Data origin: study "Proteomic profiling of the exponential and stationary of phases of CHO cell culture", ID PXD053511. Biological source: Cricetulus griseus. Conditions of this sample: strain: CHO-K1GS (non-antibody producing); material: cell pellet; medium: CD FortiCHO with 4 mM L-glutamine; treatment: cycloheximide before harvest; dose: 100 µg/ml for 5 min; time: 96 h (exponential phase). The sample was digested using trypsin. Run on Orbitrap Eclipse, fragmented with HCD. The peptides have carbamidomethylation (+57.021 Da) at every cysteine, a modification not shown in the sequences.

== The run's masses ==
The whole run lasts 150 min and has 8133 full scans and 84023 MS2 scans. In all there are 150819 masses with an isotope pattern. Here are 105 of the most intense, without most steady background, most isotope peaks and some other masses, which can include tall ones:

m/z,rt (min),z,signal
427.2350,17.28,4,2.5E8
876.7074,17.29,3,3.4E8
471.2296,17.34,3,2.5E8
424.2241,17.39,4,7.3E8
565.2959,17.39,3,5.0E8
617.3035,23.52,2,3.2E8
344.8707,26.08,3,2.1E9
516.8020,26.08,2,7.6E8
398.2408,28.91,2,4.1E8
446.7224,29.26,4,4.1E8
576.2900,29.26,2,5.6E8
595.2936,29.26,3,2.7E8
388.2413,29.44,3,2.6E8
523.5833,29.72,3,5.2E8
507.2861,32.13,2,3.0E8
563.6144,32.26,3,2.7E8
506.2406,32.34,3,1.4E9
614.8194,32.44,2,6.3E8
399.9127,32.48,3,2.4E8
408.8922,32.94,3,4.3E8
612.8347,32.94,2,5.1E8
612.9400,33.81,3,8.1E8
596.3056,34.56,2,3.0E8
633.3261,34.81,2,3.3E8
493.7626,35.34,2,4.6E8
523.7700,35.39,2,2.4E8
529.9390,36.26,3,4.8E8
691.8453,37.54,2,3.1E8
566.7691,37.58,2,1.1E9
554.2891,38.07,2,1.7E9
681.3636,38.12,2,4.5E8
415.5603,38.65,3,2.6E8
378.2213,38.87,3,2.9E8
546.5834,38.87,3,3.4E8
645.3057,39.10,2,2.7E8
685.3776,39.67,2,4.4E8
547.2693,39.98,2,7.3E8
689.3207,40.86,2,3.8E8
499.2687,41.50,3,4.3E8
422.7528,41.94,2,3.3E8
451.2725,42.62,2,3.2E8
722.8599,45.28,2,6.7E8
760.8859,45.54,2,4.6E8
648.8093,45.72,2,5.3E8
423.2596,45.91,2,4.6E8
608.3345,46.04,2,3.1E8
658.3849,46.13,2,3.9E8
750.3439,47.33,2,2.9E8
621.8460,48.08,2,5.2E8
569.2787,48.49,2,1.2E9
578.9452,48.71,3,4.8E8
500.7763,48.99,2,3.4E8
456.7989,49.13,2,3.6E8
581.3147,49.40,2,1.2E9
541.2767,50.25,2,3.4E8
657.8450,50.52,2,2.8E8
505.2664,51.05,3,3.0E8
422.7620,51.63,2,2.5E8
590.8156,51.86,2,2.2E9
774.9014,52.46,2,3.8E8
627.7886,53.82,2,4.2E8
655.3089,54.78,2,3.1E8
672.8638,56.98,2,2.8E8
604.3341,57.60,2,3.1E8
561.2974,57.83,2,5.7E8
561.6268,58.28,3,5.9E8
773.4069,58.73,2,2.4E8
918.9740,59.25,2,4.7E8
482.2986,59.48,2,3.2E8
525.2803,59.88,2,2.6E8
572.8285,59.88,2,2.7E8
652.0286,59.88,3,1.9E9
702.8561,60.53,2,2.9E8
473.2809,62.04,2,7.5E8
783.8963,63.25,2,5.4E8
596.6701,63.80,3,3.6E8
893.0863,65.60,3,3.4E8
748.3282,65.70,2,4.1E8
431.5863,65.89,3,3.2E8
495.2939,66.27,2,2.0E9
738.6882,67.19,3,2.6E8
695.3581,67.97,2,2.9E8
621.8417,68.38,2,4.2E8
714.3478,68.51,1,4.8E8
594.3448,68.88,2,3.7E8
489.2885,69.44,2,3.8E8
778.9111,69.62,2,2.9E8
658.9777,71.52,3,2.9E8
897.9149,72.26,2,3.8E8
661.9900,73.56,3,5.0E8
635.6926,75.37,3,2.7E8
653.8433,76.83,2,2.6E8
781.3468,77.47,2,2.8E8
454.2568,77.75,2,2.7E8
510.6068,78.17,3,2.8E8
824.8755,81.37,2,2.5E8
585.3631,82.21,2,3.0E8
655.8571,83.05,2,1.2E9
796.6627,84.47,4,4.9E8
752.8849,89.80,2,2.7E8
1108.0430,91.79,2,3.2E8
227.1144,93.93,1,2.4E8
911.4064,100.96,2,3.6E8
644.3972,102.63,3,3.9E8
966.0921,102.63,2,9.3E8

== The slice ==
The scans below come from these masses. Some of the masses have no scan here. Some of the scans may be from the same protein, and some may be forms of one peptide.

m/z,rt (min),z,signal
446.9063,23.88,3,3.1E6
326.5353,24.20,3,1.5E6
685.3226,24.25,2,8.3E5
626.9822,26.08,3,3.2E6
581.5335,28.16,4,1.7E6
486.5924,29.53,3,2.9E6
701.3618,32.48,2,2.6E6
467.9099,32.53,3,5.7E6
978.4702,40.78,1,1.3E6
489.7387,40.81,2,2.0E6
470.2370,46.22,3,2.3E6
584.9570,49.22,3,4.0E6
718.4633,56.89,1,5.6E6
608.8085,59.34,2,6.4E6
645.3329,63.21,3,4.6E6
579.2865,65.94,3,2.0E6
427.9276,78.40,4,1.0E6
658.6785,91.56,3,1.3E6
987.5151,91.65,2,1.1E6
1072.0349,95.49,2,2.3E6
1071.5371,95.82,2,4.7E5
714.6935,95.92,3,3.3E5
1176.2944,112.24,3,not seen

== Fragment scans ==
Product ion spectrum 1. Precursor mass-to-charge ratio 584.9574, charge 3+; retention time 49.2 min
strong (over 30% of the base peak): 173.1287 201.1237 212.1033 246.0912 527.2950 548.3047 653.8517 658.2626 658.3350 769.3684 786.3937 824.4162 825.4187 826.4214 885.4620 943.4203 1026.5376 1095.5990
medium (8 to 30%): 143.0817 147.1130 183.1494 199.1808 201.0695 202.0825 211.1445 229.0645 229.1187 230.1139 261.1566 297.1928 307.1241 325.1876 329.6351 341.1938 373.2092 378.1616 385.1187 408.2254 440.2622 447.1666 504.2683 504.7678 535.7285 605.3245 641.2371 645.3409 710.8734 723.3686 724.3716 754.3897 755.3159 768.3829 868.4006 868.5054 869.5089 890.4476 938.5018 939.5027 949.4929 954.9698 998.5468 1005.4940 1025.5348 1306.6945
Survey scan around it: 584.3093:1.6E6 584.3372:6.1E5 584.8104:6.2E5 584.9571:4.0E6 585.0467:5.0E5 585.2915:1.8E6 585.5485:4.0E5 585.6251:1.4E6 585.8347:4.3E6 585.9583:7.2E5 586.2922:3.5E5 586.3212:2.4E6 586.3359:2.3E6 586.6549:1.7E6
Likeliest peptide: MNSNPNPLVQMSVGHK (99%)
Source protein: Extended synaptotagmin-2 (Esyt2, A0A9J7G002)
Interpreted peaks:
- 147.11: y1
- 341.19: y3
- 440.26: y4
- 527.30: y5
- 658.34: y6
- 786.39: y7
- 885.46: y8
- 998.55: y9
- 1095.60: y10
- 548.30: y10²⁺
- 605.32: y11²⁺
- 1306.69: y12
- 653.85: y12²⁺
- 710.87: y13²⁺
- 754.39: y14²⁺
- 246.09: b2
- 447.17: b4
- 658.26: b6
- 755.32: b7
- 868.40: b8
- 768.38: y7-H2O
- 769.37: y7-NH3
- 645.34: y12-NH3²⁺
- 229.06: b2-NH3
- 641.24: b6-NH3
- 183.15: int(PL-CO)
- 202.08: int(NS)
- 211.14: int(PL)
- 212.10: int(NP)
- 325.19: int(NPL)
Likely co-fragmented peptide: AASITSEVFNK/2 at m/z 583.81, with b2 143.08, b3 230.11, y2 261.16, y3 408.23, y6 723.37, y7 824.42

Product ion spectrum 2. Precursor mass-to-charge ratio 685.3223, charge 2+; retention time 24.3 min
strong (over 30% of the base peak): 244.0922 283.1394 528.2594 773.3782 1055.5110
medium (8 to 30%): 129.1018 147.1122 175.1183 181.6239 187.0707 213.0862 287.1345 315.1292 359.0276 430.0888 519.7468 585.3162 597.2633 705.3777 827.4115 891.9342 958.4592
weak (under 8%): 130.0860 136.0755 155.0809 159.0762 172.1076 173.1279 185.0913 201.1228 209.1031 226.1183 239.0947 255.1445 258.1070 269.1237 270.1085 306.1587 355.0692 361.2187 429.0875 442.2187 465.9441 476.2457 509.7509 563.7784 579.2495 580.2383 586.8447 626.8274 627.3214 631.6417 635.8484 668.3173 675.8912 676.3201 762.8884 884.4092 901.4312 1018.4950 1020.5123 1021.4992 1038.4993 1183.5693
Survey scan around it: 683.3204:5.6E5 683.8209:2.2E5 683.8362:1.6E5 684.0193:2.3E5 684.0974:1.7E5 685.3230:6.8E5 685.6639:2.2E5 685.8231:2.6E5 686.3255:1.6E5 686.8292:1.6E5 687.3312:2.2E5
Likeliest peptide: GEGAPGQPAEDSVR (99%)
Source protein: Forkhead box protein P4 isoform X1 (Foxp4, A0A8C2LN57)
Interpreted peaks:
- 175.12: y1
- 361.22: y3
- 476.25: y4
- 676.32: y6
- 773.38: y7
- 901.43: y8
- 958.46: y9
- 1055.51: y10
- 528.26: y10²⁺
- 563.78: y11²⁺
- 1183.57: y12
- 187.07: b2
- 244.09: b3
- 315.13: b4
- 597.26: b7
- 884.41: y8-NH3
- 442.22: y8-H2O²⁺
- 519.75: y10-NH3²⁺
- 579.25: b7-H2O
- 580.24: b7-NH3
- 159.08: a2
- 287.13: a4
- 155.08: int(PG)
- 226.12: int(QP)
- 258.11: int(EGA)
- 283.14: int(PGQ)

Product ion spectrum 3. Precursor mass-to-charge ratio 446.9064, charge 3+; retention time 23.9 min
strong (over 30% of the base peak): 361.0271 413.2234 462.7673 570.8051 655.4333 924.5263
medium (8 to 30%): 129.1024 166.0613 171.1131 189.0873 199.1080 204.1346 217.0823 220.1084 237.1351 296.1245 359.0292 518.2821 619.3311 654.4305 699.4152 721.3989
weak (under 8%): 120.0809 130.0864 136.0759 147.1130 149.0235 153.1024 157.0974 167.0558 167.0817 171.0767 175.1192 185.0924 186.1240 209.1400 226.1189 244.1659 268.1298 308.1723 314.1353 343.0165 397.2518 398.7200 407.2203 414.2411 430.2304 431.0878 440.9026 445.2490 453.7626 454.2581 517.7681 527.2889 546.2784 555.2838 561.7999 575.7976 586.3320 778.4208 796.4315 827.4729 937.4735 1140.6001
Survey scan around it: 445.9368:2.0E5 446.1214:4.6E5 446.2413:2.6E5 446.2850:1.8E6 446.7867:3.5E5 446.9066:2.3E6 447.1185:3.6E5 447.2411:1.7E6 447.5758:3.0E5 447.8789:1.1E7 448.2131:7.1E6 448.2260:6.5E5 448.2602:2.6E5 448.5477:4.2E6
Likeliest peptide: TPSEPQLRPEGK (99%)
Source protein: Hyaluronidase (Hyal2, A0A8C2N168)
Interpreted peaks:
- 147.11: y1
- 204.13: y2
- 430.23: y4
- 586.33: y5
- 699.42: y6
- 827.47: y7
- 414.24: y7²⁺
- 924.53: y8
- 462.77: y8²⁺
- 527.29: y9²⁺
- 1140.60: y10
- 570.81: y10²⁺
- 619.33: y11²⁺
- 413.22: y11³⁺
- 199.11: b2
- 129.10: y1-H2O
- 130.09: y1-NH3
- 186.12: y2-H2O
- 453.76: y8-H2O²⁺
- 454.26: y8-NH3²⁺
- 518.28: y9-H2O²⁺
- 561.80: y10-H2O²⁺
- 268.13: b3-H2O
- 171.11: a2
- 440.90: p-H2O³⁺
- 157.10: int(PS-CO)
- 167.08: int(PS-H2O)
- 185.09: int(PS)
- 189.09: int(SE-CO)
- 217.08: int(SE)
- 226.12: int(PQ)
- 296.12: int(PSE-H2O)
- 314.14: int(PSE)
- 721.40: int(PQLRPE)

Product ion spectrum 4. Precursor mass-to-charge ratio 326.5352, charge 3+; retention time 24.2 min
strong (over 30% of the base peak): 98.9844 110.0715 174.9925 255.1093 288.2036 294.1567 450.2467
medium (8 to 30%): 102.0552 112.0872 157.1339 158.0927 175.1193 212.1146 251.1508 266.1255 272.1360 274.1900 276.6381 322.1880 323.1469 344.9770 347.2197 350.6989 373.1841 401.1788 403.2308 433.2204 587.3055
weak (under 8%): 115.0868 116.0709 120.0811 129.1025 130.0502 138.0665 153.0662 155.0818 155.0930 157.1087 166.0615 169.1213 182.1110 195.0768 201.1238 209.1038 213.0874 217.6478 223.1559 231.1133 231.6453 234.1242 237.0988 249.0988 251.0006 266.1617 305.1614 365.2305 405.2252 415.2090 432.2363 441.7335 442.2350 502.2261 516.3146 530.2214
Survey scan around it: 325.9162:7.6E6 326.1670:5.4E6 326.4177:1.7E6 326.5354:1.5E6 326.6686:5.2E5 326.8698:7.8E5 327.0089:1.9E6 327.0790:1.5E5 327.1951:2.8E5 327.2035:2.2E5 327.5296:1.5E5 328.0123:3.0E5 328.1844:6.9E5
Likeliest peptide: HKVPLDLR (99%)
Source protein: Hyaluronidase (Hyal2, A0A8C2N168)
Interpreted peaks:
- 175.12: y1
- 288.20: y2
- 403.23: y3
- 516.31: y4
- 266.16: b2
- 365.23: b3
- 231.65: b4²⁺
- 157.11: y1-H2O
- 158.09: y1-NH3
- 347.22: b3-H2O
- 110.07: immonium H
- 112.09: immonium R-NH3

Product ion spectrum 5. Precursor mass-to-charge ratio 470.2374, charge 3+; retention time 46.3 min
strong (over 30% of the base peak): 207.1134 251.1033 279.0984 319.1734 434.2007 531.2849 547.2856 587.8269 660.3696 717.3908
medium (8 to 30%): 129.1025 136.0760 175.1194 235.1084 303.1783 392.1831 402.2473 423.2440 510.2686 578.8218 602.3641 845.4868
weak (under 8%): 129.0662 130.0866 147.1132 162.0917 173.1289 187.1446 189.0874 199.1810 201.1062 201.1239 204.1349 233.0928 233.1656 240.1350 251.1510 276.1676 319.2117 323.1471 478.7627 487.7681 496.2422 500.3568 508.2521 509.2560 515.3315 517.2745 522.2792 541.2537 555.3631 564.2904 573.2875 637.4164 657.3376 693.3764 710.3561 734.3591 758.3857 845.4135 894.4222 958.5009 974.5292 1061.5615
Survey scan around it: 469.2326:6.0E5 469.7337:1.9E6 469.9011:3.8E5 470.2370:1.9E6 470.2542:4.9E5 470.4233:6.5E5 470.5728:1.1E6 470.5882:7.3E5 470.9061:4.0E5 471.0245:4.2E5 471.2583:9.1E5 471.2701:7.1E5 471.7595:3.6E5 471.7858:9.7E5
Likeliest peptide: GANAHLSTFSFTR (90%)
Source protein: a variant or close relative of Extended synaptotagmin-2 (Esyt2, A0A9J7G002)
Interpreted peaks:
- 175.12: y1
- 276.17: y2
- 510.27: y4
- 657.34: y5
- 758.39: y6
- 845.41: y7
- 958.50: y8
- 129.07: b2
- 564.29: b6
- 734.36: b8-H2O
Likely co-fragmented peptide: SFLSEKDSLVQR/3 at m/z 470.25, with b2 235.11, y2 303.18, y3 402.25, y4 515.33, y5 602.36, y6 717.39, y7 845.49, b8 894.42, y8 974.53, y9 1061.56

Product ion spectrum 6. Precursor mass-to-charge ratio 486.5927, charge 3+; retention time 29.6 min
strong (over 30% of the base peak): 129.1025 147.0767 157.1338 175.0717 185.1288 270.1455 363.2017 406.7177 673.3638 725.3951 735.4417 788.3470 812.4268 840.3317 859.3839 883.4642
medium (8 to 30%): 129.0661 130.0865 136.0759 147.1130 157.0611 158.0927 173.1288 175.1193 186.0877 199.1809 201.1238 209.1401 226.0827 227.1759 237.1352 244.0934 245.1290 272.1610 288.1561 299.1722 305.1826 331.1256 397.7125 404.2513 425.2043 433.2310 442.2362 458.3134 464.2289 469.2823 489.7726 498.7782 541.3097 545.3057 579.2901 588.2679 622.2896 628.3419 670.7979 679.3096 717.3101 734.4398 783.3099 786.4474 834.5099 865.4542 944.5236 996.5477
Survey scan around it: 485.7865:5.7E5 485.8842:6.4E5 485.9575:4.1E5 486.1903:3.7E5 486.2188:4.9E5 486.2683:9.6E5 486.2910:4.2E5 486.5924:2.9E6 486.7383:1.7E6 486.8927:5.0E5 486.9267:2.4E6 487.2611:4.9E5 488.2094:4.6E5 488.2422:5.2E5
Likeliest peptide: SSSSLLASPSHVSAK (99%)
Source protein: Extended synaptotagmin-2 (Esyt2, A0A9J7G002)
Interpreted peaks:
- 147.11: y1
- 305.18: y3
- 404.25: y4
- 541.31: y5
- 628.34: y6
- 725.40: y7
- 363.20: y7²⁺
- 812.43: y8
- 406.72: y8²⁺
- 883.46: y9
- 442.24: y9²⁺
- 996.55: y10
- 498.78: y10²⁺
- 175.07: b2
- 129.10: y1-H2O
- 130.09: y1-NH3
- 201.12: y2-NH3
- 288.16: y3-NH3
- 397.71: y8-H2O²⁺
- 865.45: y9-H2O
- 433.23: y9-H2O²⁺
- 489.77: y10-H2O²⁺
- 157.06: b2-H2O
- 244.09: b3-H2O
- 331.13: b4-H2O
- 147.08: a2
- 199.18: int(LL-CO)
- 209.14: int(HV-CO)
- 227.18: int(LL)
- 237.14: int(HV)
- 272.16: int(LAS)
- 579.29: int(PSHVSA)
Likely co-fragmented peptide: IAAEYYDK/2 at m/z 486.74, with b2 185.13, y3 425.20, y4 588.27, y5 717.31, y6 788.35, y7 859.38

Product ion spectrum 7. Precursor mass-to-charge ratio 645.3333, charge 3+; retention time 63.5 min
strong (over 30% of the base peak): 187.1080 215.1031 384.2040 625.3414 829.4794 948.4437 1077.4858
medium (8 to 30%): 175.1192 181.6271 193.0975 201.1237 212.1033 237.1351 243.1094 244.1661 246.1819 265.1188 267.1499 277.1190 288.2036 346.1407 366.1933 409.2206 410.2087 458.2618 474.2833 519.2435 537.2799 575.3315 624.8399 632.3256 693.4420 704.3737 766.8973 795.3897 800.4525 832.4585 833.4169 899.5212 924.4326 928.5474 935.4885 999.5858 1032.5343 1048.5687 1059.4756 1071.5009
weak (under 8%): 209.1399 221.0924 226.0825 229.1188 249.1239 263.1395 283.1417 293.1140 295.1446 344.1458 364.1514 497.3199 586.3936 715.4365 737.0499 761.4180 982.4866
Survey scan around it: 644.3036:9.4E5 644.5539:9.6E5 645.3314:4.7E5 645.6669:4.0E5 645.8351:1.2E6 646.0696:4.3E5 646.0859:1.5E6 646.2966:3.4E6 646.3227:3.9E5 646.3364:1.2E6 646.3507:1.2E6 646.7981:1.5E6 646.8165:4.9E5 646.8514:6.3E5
Likeliest peptide: no peptide assigned
Seems to contain ions of: GYFEYIEENK/2 at m/z 646.30, with b2 221.09, y4 519.24, y5 632.33, y6 795.39, y7 924.43, y8 1071.50

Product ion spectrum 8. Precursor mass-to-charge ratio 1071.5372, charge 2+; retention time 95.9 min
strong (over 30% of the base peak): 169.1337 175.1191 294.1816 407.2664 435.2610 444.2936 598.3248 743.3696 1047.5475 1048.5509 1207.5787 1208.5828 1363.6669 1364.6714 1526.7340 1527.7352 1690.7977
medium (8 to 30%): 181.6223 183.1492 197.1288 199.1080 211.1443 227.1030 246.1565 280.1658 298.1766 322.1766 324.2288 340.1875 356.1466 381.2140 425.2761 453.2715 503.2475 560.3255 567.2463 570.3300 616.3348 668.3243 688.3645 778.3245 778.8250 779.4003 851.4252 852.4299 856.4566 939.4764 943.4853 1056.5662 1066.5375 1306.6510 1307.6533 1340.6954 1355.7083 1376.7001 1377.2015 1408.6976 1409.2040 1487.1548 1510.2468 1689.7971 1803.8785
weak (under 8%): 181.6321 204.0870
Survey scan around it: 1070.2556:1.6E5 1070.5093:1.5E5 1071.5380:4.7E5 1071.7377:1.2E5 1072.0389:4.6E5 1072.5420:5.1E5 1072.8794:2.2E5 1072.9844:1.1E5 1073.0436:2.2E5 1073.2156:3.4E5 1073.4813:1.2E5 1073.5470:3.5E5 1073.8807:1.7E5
Likeliest peptide: EPLLYYGVCPVYEDGLVR (99%)
Source protein: Ankyrin repeat and LEM domain-containing protein 2 (Ankle2, A0A8C2M7D3)
Interpreted peaks:
- 175.12: y1
- 444.29: y4
- 688.36: y6
- 851.43: y7
- 1047.55: y9
- 1207.58: y10
- 1306.65: y11
- 1363.67: y12
- 1526.73: y13
- 1689.80: y14
- 227.10: b2
- 340.19: b3
- 453.27: b4
- 616.33: b5
- 779.40: b6
- 322.18: b3-H2O
- 435.26: b4-H2O
- 598.32: b5-H2O
- 199.11: a2
- 425.28: a4
- 324.23: int(PLL)
- 1048.55: y9 iso1
Likely co-fragmented peptide: LAEVTEEEWLSIPEVGDAR/2 at m/z 1072.03, with y2 246.16, y7 743.37, y8 856.46, y9 943.49, y10 1056.57

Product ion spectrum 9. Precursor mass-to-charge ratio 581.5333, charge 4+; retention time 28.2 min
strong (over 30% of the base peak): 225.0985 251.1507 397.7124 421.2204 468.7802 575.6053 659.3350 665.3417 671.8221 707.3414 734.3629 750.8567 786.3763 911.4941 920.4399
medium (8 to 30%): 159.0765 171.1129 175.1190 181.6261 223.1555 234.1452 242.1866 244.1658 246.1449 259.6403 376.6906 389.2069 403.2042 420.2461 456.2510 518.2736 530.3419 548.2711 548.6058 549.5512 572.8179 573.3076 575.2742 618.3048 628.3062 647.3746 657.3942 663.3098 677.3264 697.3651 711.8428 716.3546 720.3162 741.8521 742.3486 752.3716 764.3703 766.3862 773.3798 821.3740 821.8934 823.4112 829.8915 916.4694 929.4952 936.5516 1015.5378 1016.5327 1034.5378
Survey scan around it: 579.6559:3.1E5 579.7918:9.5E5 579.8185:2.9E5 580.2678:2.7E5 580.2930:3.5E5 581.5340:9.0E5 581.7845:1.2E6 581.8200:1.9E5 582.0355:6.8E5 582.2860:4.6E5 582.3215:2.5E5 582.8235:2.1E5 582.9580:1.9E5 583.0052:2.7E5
Likeliest peptide: SHPVPFSASASNDNHQAGVTTAK (99%)
Source protein: Ankyrin repeat and LEM domain-containing protein 2 (Ankle2, A0A8C2M7D3)
Interpreted peaks:
- 420.25: y4
- 647.37: y7
- 628.31: y12²⁺
- 671.82: y13²⁺
- 707.34: y14²⁺
- 750.86: y15²⁺
- 786.38: y16²⁺
- 829.89: y17²⁺
- 225.10: b2
- 421.22: b4
- 518.27: b5
- 259.64: b5²⁺
- 665.34: b6
- 752.37: b7
- 376.69: b7²⁺
- 823.41: b8
- 663.31: y13-NH3²⁺
- 741.85: y15-H2O²⁺
- 742.35: y15-NH3²⁺
- 821.37: y17-NH3²⁺
- 734.36: b7-H2O
- 159.08: int(SA)

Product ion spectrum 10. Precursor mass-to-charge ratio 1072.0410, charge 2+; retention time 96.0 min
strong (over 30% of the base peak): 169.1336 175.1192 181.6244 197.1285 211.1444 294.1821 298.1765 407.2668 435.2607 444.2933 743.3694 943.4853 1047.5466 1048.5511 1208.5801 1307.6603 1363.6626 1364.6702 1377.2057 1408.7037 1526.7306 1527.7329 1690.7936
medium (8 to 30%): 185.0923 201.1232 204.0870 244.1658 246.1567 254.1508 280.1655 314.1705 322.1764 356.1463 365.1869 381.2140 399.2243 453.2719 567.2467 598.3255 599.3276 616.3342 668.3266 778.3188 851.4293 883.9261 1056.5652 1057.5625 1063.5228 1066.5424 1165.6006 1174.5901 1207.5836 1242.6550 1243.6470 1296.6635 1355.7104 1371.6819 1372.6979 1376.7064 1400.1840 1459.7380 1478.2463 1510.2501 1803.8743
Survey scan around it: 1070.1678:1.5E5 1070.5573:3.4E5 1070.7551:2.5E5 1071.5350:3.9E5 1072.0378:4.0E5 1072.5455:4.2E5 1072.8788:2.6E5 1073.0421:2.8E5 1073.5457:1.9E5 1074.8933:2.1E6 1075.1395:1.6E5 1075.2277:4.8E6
Likeliest peptide: EPLLYYGVCPVYEDGLVR as its M+1 isotope (90%)
Source protein: Ankyrin repeat and LEM domain-containing protein 2 (Ankle2, A0A8C2M7D3)
Interpreted peaks:
- 175.12: y1
- 444.29: y4
- 851.43: y7
- 1047.55: y9
- 1207.58: y10
- 1363.66: y12
- 1526.73: y13
- 453.27: b4
- 616.33: b5
- 322.18: b3-H2O
- 435.26: b4-H2O
- 598.33: b5-H2O
- 599.33: b5-H2O iso1
- 1048.55: y9 iso1
- 1208.58: y10 iso1
- 1364.67: y12 iso1
- 1527.73: y13 iso1

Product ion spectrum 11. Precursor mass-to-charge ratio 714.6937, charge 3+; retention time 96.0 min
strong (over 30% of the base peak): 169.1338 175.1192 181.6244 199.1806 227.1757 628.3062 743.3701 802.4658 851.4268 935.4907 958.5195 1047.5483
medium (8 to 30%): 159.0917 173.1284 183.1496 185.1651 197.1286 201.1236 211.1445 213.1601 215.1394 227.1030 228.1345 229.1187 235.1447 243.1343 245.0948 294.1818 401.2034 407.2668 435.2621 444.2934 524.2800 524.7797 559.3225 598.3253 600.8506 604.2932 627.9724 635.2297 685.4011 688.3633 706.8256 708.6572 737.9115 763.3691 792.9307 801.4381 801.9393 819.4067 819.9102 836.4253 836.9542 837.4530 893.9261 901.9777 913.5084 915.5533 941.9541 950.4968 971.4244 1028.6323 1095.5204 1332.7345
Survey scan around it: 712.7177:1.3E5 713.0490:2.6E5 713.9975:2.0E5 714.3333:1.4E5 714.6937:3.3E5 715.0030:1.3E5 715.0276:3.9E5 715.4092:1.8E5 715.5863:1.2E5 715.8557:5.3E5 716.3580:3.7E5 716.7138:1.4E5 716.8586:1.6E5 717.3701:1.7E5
The same neutral mass as scan 8, in a different charge state and at about the same time. Recurring here: that scan's b2, y1, y4, y6, y7 and y9.
Likeliest peptide: EPLLYYGVCPVYEDGLVR (99%)
Source protein: Ankyrin repeat and LEM domain-containing protein 2 (Ankle2, A0A8C2M7D3)
Interpreted peaks:
- 175.12: y1
- 444.29: y4
- 559.32: y5
- 688.36: y6
- 851.43: y7
- 950.50: y8
- 1047.55: y9
- 524.28: y9²⁺
- 604.29: y10²⁺
- 227.10: b2
- 836.43: b7
- 935.49: b8
- 1095.52: b9
- 435.26: b4-H2O
- 598.33: b5-H2O
- 524.78: y9²⁺ iso1

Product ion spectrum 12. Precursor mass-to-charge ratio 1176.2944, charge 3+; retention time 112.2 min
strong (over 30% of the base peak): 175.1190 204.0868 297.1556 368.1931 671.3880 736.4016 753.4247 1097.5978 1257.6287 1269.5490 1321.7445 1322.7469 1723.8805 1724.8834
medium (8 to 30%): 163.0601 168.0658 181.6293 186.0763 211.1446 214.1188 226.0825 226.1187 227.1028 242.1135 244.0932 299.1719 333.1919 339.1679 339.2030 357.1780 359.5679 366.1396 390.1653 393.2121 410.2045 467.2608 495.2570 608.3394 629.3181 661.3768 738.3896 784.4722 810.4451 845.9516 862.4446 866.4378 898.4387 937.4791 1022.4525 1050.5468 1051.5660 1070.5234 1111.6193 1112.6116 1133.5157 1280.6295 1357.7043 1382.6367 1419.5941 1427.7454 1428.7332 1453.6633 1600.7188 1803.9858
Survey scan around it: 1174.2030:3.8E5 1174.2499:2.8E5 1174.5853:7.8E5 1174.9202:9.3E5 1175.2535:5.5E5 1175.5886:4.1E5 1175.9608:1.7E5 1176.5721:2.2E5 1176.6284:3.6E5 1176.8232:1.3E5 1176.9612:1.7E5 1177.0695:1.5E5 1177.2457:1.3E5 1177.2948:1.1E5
Likeliest peptide: QGLVNLQPSQASGPLQALPQAAVCPTDLPQLWK as its M+1 isotope (90%)
Source protein: Forkhead box protein P4 isoform X1 (Foxp4, A0A8C2LN57)
Interpreted peaks:
- 333.19: y2
- 671.39: y5
- 784.47: y6
- 1097.60: y9
- 1257.63: y10
- 629.32: y10²⁺
- 1427.75: y12
- 1723.88: y15
- 862.44: y15²⁺
- 299.17: b3
- 753.42: b7
- 495.26: b5-NH3
- 608.34: b6-NH3
- 736.40: b7-NH3
- 242.11: int(SGP)
- 297.16: int(PQA)
- 339.20: int(LQP)
- 368.19: int(PQAA)
- 467.26: int(PQAAV)
- 1724.88: y15 iso1

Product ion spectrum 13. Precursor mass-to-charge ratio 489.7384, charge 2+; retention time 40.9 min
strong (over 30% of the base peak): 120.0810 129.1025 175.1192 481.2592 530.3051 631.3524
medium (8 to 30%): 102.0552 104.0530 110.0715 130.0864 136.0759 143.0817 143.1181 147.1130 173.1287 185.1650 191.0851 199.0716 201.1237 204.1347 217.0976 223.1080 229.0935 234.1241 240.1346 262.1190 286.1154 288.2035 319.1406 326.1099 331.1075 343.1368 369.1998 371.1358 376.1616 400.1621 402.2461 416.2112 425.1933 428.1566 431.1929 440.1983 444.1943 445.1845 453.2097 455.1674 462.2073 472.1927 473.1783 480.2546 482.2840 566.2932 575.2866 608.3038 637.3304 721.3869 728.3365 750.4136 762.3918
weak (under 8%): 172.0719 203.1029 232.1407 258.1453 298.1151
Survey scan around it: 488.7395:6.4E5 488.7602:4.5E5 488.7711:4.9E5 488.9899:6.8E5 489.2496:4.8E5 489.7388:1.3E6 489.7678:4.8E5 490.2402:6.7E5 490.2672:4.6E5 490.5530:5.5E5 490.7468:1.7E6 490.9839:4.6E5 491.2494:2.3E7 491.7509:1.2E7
Likeliest peptide: [Acetyl]-SSMTQNIR (99%)
Source protein: Acyl-coenzyme A thioesterase 13 (Acot13, G3HDW4)
Interpreted peaks:
- 175.12: y1
- 288.20: y2
- 402.25: y3
- 530.31: y4
- 631.35: y5
- 762.39: y6
- 416.21: y7-H2O²⁺
- 199.07: b2-H2O
- 102.06: a1
- 104.05: immonium M
Likely co-fragmented peptide: QTLAIYDR/2 at m/z 490.27, with y3 453.21, y4 566.29, y5 637.33, y6 750.41

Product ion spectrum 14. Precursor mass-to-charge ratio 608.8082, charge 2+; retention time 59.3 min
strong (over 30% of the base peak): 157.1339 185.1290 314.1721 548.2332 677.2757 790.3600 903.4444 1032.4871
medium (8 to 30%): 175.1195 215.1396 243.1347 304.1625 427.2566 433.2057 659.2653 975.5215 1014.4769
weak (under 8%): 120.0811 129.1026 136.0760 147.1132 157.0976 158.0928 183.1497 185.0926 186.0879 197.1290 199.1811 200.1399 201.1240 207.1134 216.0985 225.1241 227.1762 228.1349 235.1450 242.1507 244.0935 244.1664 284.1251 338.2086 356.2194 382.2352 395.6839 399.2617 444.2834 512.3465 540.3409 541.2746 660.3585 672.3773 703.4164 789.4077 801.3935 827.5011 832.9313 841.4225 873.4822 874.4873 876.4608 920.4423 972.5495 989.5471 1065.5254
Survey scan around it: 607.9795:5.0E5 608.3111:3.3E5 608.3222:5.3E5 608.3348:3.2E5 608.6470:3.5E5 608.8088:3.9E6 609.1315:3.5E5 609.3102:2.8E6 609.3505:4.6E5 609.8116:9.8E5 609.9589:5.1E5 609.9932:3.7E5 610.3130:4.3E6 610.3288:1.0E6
Likeliest peptide: ALELLEDEER (99%)
Source protein: Extended synaptotagmin-2 (Esyt2, A0A9J7G002)
Interpreted peaks:
- 175.12: y1
- 304.16: y2
- 433.21: y3
- 548.23: y4
- 677.28: y5
- 790.36: y6
- 395.68: y6²⁺
- 903.44: y7
- 1032.49: y8
- 185.13: b2
- 314.17: b3
- 427.26: b4
- 540.34: b5
- 158.09: y1-NH3
- 659.27: y5-H2O
- 1014.48: y8-H2O
- 157.13: a2
- 399.26: a4
- 512.35: a5
- 199.18: int(LL-CO)
- 215.14: int(LE-CO)
- 225.12: int(LE-H2O)
- 227.18: int(LL)
- 243.13: int(LE)
- 338.21: int(LEL-H2O)
- 356.22: int(LEL)

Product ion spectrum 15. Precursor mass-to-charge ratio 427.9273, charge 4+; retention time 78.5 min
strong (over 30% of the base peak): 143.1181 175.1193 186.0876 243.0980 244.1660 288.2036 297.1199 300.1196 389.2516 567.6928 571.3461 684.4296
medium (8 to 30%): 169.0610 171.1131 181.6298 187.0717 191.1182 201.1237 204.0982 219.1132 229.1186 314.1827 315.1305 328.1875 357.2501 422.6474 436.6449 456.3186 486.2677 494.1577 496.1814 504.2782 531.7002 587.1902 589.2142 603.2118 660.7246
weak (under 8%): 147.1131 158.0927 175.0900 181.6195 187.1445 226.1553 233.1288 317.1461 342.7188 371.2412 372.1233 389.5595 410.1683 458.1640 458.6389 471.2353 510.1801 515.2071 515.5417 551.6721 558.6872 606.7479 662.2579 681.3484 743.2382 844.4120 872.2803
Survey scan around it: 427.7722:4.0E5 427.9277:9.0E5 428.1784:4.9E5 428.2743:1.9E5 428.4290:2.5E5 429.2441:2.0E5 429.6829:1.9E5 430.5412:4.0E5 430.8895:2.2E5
Likeliest peptide: no reliable match

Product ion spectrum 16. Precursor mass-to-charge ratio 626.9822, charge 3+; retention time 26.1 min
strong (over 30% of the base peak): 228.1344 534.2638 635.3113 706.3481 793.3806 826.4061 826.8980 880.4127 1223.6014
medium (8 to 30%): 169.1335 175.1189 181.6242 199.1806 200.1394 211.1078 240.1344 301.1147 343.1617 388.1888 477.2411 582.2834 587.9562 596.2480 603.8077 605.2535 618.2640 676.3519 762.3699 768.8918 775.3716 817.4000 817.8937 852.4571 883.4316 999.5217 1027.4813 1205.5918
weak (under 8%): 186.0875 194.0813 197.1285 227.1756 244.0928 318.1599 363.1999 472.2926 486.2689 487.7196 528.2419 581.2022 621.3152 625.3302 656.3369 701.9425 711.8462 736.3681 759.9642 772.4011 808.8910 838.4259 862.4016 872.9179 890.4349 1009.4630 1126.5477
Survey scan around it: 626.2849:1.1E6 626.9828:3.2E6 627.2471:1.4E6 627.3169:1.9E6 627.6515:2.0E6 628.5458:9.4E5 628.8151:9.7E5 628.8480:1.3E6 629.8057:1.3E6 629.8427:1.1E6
Likeliest peptide: VQDGQKPVFSSATGNSTR (99%)
Source protein: Ankyrin repeat and LEM domain-containing protein 2 (Ankle2, A0A8C2M7D3)
Interpreted peaks:
- 175.12: y1
- 363.20: y3
- 477.24: y4
- 534.26: y5
- 635.31: y6
- 318.16: y6²⁺
- 706.35: y7
- 793.38: y8
- 880.41: y9
- 1027.48: y10
- 1126.55: y11
- 1223.60: y12
- 676.35: y13²⁺
- 768.89: y15²⁺
- 826.41: y16²⁺
- 890.43: y17²⁺
- 228.13: b2
- 343.16: b3
- 528.24: b5
- 656.34: b6
- 852.46: b8
- 999.52: b9
- 775.37: y8-H2O
- 388.19: y8-H2O²⁺
- 862.40: y9-H2O
- 1009.46: y10-H2O
- 1205.59: y12-H2O
- 817.40: y16-H2O²⁺
- 817.89: y16-NH3²⁺
- 211.11: b2-NH3
- 736.37: b7-NH3
- 200.14: a2
- 169.13: int(PV-CO)
- 186.09: int(GQ)
- 197.13: int(PV)
- 244.09: int(QD)
- 301.11: int(QDG)
- 472.29: int(KPVF)

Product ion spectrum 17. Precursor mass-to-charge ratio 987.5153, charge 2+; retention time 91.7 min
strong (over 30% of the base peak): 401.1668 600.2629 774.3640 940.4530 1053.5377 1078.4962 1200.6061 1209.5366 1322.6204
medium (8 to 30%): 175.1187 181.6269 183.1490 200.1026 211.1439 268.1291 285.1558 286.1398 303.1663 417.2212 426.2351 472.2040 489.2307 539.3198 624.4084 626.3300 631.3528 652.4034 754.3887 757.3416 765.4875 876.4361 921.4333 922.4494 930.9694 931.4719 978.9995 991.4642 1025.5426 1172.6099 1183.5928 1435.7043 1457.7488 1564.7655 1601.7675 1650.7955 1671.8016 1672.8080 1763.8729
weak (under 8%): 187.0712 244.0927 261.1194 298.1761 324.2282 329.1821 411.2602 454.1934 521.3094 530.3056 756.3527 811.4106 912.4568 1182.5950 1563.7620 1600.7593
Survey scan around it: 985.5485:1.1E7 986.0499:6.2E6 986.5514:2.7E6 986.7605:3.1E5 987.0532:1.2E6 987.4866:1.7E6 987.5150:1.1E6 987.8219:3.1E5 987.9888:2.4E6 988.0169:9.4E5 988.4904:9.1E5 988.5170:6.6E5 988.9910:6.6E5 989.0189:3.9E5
Likeliest peptide: IPLSQLLMSDNMTINQR (99%)
Source protein: Extended synaptotagmin-2 (Esyt2, A0A9J7G002)
Interpreted peaks:
- 175.12: y1
- 417.22: y3
- 530.31: y4
- 631.35: y5
- 876.44: y7
- 991.46: y8
- 1078.50: y9
- 1209.54: y10
- 1322.62: y11
- 1435.70: y12
- 1563.76: y13
- 1650.80: y14
- 1763.87: y15
- 930.97: y16²⁺
- 211.14: b2
- 324.23: b3
- 411.26: b4
- 539.32: b5
- 652.40: b6
- 765.49: b7
- 922.45: y16-NH3²⁺
- 521.31: b5-H2O
- 183.15: a2
- 624.41: a6
- 979.00: p-NH3²⁺
- 298.18: int(PLS)
- 329.18: int(LSQ)
- 426.24: int(PLSQ)
- 931.47: y16²⁺ iso1
- 1564.77: y13 iso1
Likely co-fragmented peptide: FLLDHQGELFPSTDAQGV/2 at m/z 987.49, with y3 303.17, y5 489.23, b5 626.33, b6 754.39, y8 774.36, b7 811.41, y9 921.43, b8 940.45, b9 1053.54, b10 1200.61, b14 1600.76, b15 1671.80

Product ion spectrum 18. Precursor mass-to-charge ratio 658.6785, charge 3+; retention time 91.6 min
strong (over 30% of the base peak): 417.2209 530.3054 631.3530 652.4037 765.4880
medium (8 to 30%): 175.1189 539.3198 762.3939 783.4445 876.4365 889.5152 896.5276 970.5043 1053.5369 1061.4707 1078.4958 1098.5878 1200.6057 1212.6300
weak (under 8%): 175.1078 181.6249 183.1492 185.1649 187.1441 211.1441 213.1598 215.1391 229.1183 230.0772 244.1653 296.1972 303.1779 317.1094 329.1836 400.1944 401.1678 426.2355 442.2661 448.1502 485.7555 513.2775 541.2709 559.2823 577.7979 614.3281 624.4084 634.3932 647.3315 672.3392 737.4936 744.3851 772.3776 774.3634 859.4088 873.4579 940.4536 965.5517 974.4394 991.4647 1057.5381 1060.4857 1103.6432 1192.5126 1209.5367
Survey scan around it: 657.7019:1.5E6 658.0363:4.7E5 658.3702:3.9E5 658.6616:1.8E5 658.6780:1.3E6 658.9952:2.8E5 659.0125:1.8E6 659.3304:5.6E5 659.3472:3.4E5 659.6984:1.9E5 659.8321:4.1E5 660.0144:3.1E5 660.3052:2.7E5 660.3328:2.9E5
Same neutral mass as scan 17, in a different charge state and at about the same time. Recurring here: that scan's y1, y3, y4, y5, y7, y8, y9 and y10.
Likeliest peptide: IPLSQLLMSDNMTINQR (99%)
Source protein: Extended synaptotagmin-2 (Esyt2, A0A9J7G002)
Interpreted peaks:
- 175.12: y1
- 303.18: y2
- 417.22: y3
- 530.31: y4
- 631.35: y5
- 762.39: y6
- 876.44: y7
- 991.46: y8
- 1078.50: y9
- 1209.54: y10
- 211.14: b2
- 539.32: b5
- 652.40: b6
- 765.49: b7
- 896.53: b8
- 1098.59: b10
- 1212.63: b11
- 400.19: y3-NH3
- 513.28: y4-NH3
- 614.33: y5-NH3
- 744.39: y6-H2O
- 859.41: y7-NH3
- 974.44: y8-NH3
- 1060.49: y9-H2O
- 1061.47: y9-NH3
- 1192.51: y10-NH3
- 634.39: b6-H2O
- 965.55: b9-H2O
- 183.15: a2
- 624.41: a6
- 737.49: a7
- 187.14: int(TI-CO)
- 215.14: int(TI)
- 230.08: int(DN)
- 317.11: int(SDN)
- 329.18: int(LSQ)
- 426.24: int(PLSQ)
- 442.27: int(LSQL)
- 448.15: int(MSDN)

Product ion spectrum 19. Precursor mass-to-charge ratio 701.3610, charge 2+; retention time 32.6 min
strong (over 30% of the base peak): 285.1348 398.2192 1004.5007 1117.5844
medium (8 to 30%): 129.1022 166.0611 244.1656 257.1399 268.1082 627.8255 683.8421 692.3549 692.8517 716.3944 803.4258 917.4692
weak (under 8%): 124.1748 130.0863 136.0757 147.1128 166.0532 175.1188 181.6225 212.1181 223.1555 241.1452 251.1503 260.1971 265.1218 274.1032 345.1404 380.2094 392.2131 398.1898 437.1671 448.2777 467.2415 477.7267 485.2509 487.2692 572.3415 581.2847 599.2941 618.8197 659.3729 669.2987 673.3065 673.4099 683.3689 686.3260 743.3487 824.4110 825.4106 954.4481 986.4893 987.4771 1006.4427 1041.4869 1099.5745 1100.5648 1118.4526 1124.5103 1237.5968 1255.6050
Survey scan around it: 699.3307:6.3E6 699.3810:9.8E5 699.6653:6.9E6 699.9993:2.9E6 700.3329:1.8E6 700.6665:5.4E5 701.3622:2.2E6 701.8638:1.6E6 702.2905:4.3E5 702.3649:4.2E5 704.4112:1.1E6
Likeliest peptide: FHLSNSGPNSTLK (99%)
Source protein: Extended synaptotagmin-2 (Esyt2, A0A9J7G002)
Interpreted peaks:
- 147.11: y1
- 260.20: y2
- 448.28: y4
- 659.37: y6
- 716.39: y7
- 803.43: y8
- 917.47: y9
- 1004.50: y10
- 1117.58: y11
- 627.83: y12²⁺
- 285.13: b2
- 398.22: b3
- 485.25: b4
- 599.29: b5
- 686.33: b6
- 743.35: b7
- 954.45: b9
- 477.73: b9²⁺
- 1255.61: b12
- 129.10: y1-H2O
- 130.09: y1-NH3
- 986.49: y10-H2O
- 987.48: y10-NH3
- 1099.57: y11-H2O
- 1100.56: y11-NH3
- 618.82: y12-H2O²⁺
- 380.21: b3-H2O
- 467.24: b4-H2O
- 581.28: b5-H2O
- 669.30: b6-NH3
- 1124.51: b11-H2O
- 1237.60: b12-H2O
- 257.14: a2
- 692.35: p-H2O²⁺
- 692.85: p-NH3²⁺
- 223.16: int(HL-CO)
- 251.15: int(HL)

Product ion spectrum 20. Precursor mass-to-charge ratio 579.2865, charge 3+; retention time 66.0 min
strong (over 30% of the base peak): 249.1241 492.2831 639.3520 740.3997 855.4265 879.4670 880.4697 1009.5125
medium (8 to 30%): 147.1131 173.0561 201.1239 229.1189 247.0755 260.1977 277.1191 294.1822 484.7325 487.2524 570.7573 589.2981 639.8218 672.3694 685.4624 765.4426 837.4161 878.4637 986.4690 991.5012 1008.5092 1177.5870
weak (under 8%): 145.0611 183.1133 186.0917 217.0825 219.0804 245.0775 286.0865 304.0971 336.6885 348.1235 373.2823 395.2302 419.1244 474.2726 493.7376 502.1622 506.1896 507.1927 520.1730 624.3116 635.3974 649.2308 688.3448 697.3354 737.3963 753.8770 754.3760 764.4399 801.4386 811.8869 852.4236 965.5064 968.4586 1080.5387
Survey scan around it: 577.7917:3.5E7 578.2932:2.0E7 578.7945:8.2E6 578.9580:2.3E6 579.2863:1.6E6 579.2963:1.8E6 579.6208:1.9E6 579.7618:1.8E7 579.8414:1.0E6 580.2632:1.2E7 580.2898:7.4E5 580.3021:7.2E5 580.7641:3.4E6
Likeliest peptide: LSNDDLNYLQTHFR (90%)
Source protein: Hyaluronidase (Hyal2, A0A8C2N168)
Interpreted peaks:
- 688.34: y5
- 801.44: y6
- 811.89: y13²⁺
- 201.12: b2
- 183.11: b2-H2O
Likely co-fragmented peptide: GDMDTFPTFK/2 at m/z 579.76, with y1 147.11, b2 173.06, y2 294.18, b3 304.10, y3 395.23, b4 419.12, y4 492.28, b5 520.17, y5 639.35, y6 740.40, y7 855.43, y8 986.47

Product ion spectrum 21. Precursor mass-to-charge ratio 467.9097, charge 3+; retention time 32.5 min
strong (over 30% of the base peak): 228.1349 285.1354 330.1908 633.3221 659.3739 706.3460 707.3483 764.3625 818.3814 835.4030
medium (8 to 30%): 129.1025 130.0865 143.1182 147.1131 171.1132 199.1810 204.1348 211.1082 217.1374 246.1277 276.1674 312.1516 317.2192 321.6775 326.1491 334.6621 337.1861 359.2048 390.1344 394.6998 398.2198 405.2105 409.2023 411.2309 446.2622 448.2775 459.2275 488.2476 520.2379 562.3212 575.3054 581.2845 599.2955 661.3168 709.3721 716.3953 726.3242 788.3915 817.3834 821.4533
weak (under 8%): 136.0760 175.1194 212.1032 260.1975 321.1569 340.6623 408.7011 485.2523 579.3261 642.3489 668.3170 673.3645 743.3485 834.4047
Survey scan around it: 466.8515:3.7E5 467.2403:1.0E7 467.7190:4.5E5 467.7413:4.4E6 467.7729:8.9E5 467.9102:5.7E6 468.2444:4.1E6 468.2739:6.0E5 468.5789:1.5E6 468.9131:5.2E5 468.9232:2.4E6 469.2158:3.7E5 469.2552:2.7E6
The same neutral mass as scan 19, in a different charge state and at about the same time. The peaks in common include scan 19's b4, b5, b7, y1, y2, y4, y6 and y7.
Likeliest peptide: FHLSNSGPNSTLK (99%)
Source protein: Extended synaptotagmin-2 (Esyt2, A0A9J7G002)
Interpreted peaks:
- 147.11: y1
- 260.20: y2
- 448.28: y4
- 562.32: y5
- 659.37: y6
- 330.19: y6²⁺
- 716.40: y7
- 285.14: b2
- 398.22: b3
- 485.25: b4
- 599.30: b5
- 743.35: b7
- 129.10: y1-H2O
- 130.09: y1-NH3
- 642.35: y6-NH3
- 321.68: y6-NH3²⁺
- 581.28: b5-H2O
- 668.32: b6-H2O
- 334.66: b6-H2O²⁺
- 726.32: b7-NH3
Likely co-fragmented peptide: VAMIDETR/2 at m/z 467.74, with b2 171.11, y1 175.12, y2 276.17, y3 405.21, y4 520.24, y5 633.32, y6 764.36, y7 835.40

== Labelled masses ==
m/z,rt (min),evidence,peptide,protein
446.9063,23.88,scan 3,TPSEPQLRPEGK,Hyal2
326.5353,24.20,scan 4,HKVPLDLR,Hyal2
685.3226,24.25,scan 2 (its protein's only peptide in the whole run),GEGAPGQPAEDSVR,Foxp4 (rests on one peptide)
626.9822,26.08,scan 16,VQDGQKPVFSSATGNSTR,Ankle2
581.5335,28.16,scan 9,SHPVPFSASASNDNHQAGVTTAK,Ankle2
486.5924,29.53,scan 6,SSSSLLASPSHVSAK,Esyt2
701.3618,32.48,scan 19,FHLSNSGPNSTLK,Esyt2
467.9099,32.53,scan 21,FHLSNSGPNSTLK,Esyt2
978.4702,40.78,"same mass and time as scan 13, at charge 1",[Acetyl]-SSMTQNIR,Acot13
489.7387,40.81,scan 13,[Acetyl]-SSMTQNIR,Acot13
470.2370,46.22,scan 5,GANAHLSTFSFTR,a variant or close relative of Esyt2
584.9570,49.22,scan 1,MNSNPNPLVQMSVGHK,Esyt2
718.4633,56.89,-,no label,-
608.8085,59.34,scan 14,ALELLEDEER,Esyt2
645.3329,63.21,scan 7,no label,-
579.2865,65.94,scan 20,LSNDDLNYLQTHFR,Hyal2
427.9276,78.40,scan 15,no label,-
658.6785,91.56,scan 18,IPLSQLLMSDNMTINQR,Esyt2
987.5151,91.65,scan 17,IPLSQLLMSDNMTINQR,Esyt2
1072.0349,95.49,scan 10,EPLLYYGVCPVYEDGLVR as its M+1 isotope,Ankle2
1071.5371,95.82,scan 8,EPLLYYGVCPVYEDGLVR,Ankle2
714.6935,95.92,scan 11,EPLLYYGVCPVYEDGLVR,Ankle2
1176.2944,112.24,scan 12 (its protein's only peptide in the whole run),QGLVNLQPSQASGPLQALPQAAVCPTDLPQLWK as its M+1 isotope,Foxp4 (rests on one peptide)

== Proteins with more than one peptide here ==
- Scans 1, 5, 6, 14, 17, 18, 19 and 21: 6 peptides of Extended synaptotagmin-2 (Esyt2, A0A9J7G002) or of its close relatives.
- Scans 2 and 12: 2 peptides of Forkhead box protein P4 isoform X1 (Foxp4, A0A8C2LN57). These scans cover residues 206-252 of its 685 residues.
- Scans 3, 4 and 20: 3 peptides of Hyaluronidase (Hyal2, A0A8C2N168). These scans cover residues 51-58 and 401-426 of its 473 residues.
- Scans 8, 9, 10, 11 and 16: 3 peptides of Ankyrin repeat and LEM domain-containing protein 2 (Ankle2, A0A8C2M7D3). These scans cover residues 179-219 and 822-839 of its 962 residues.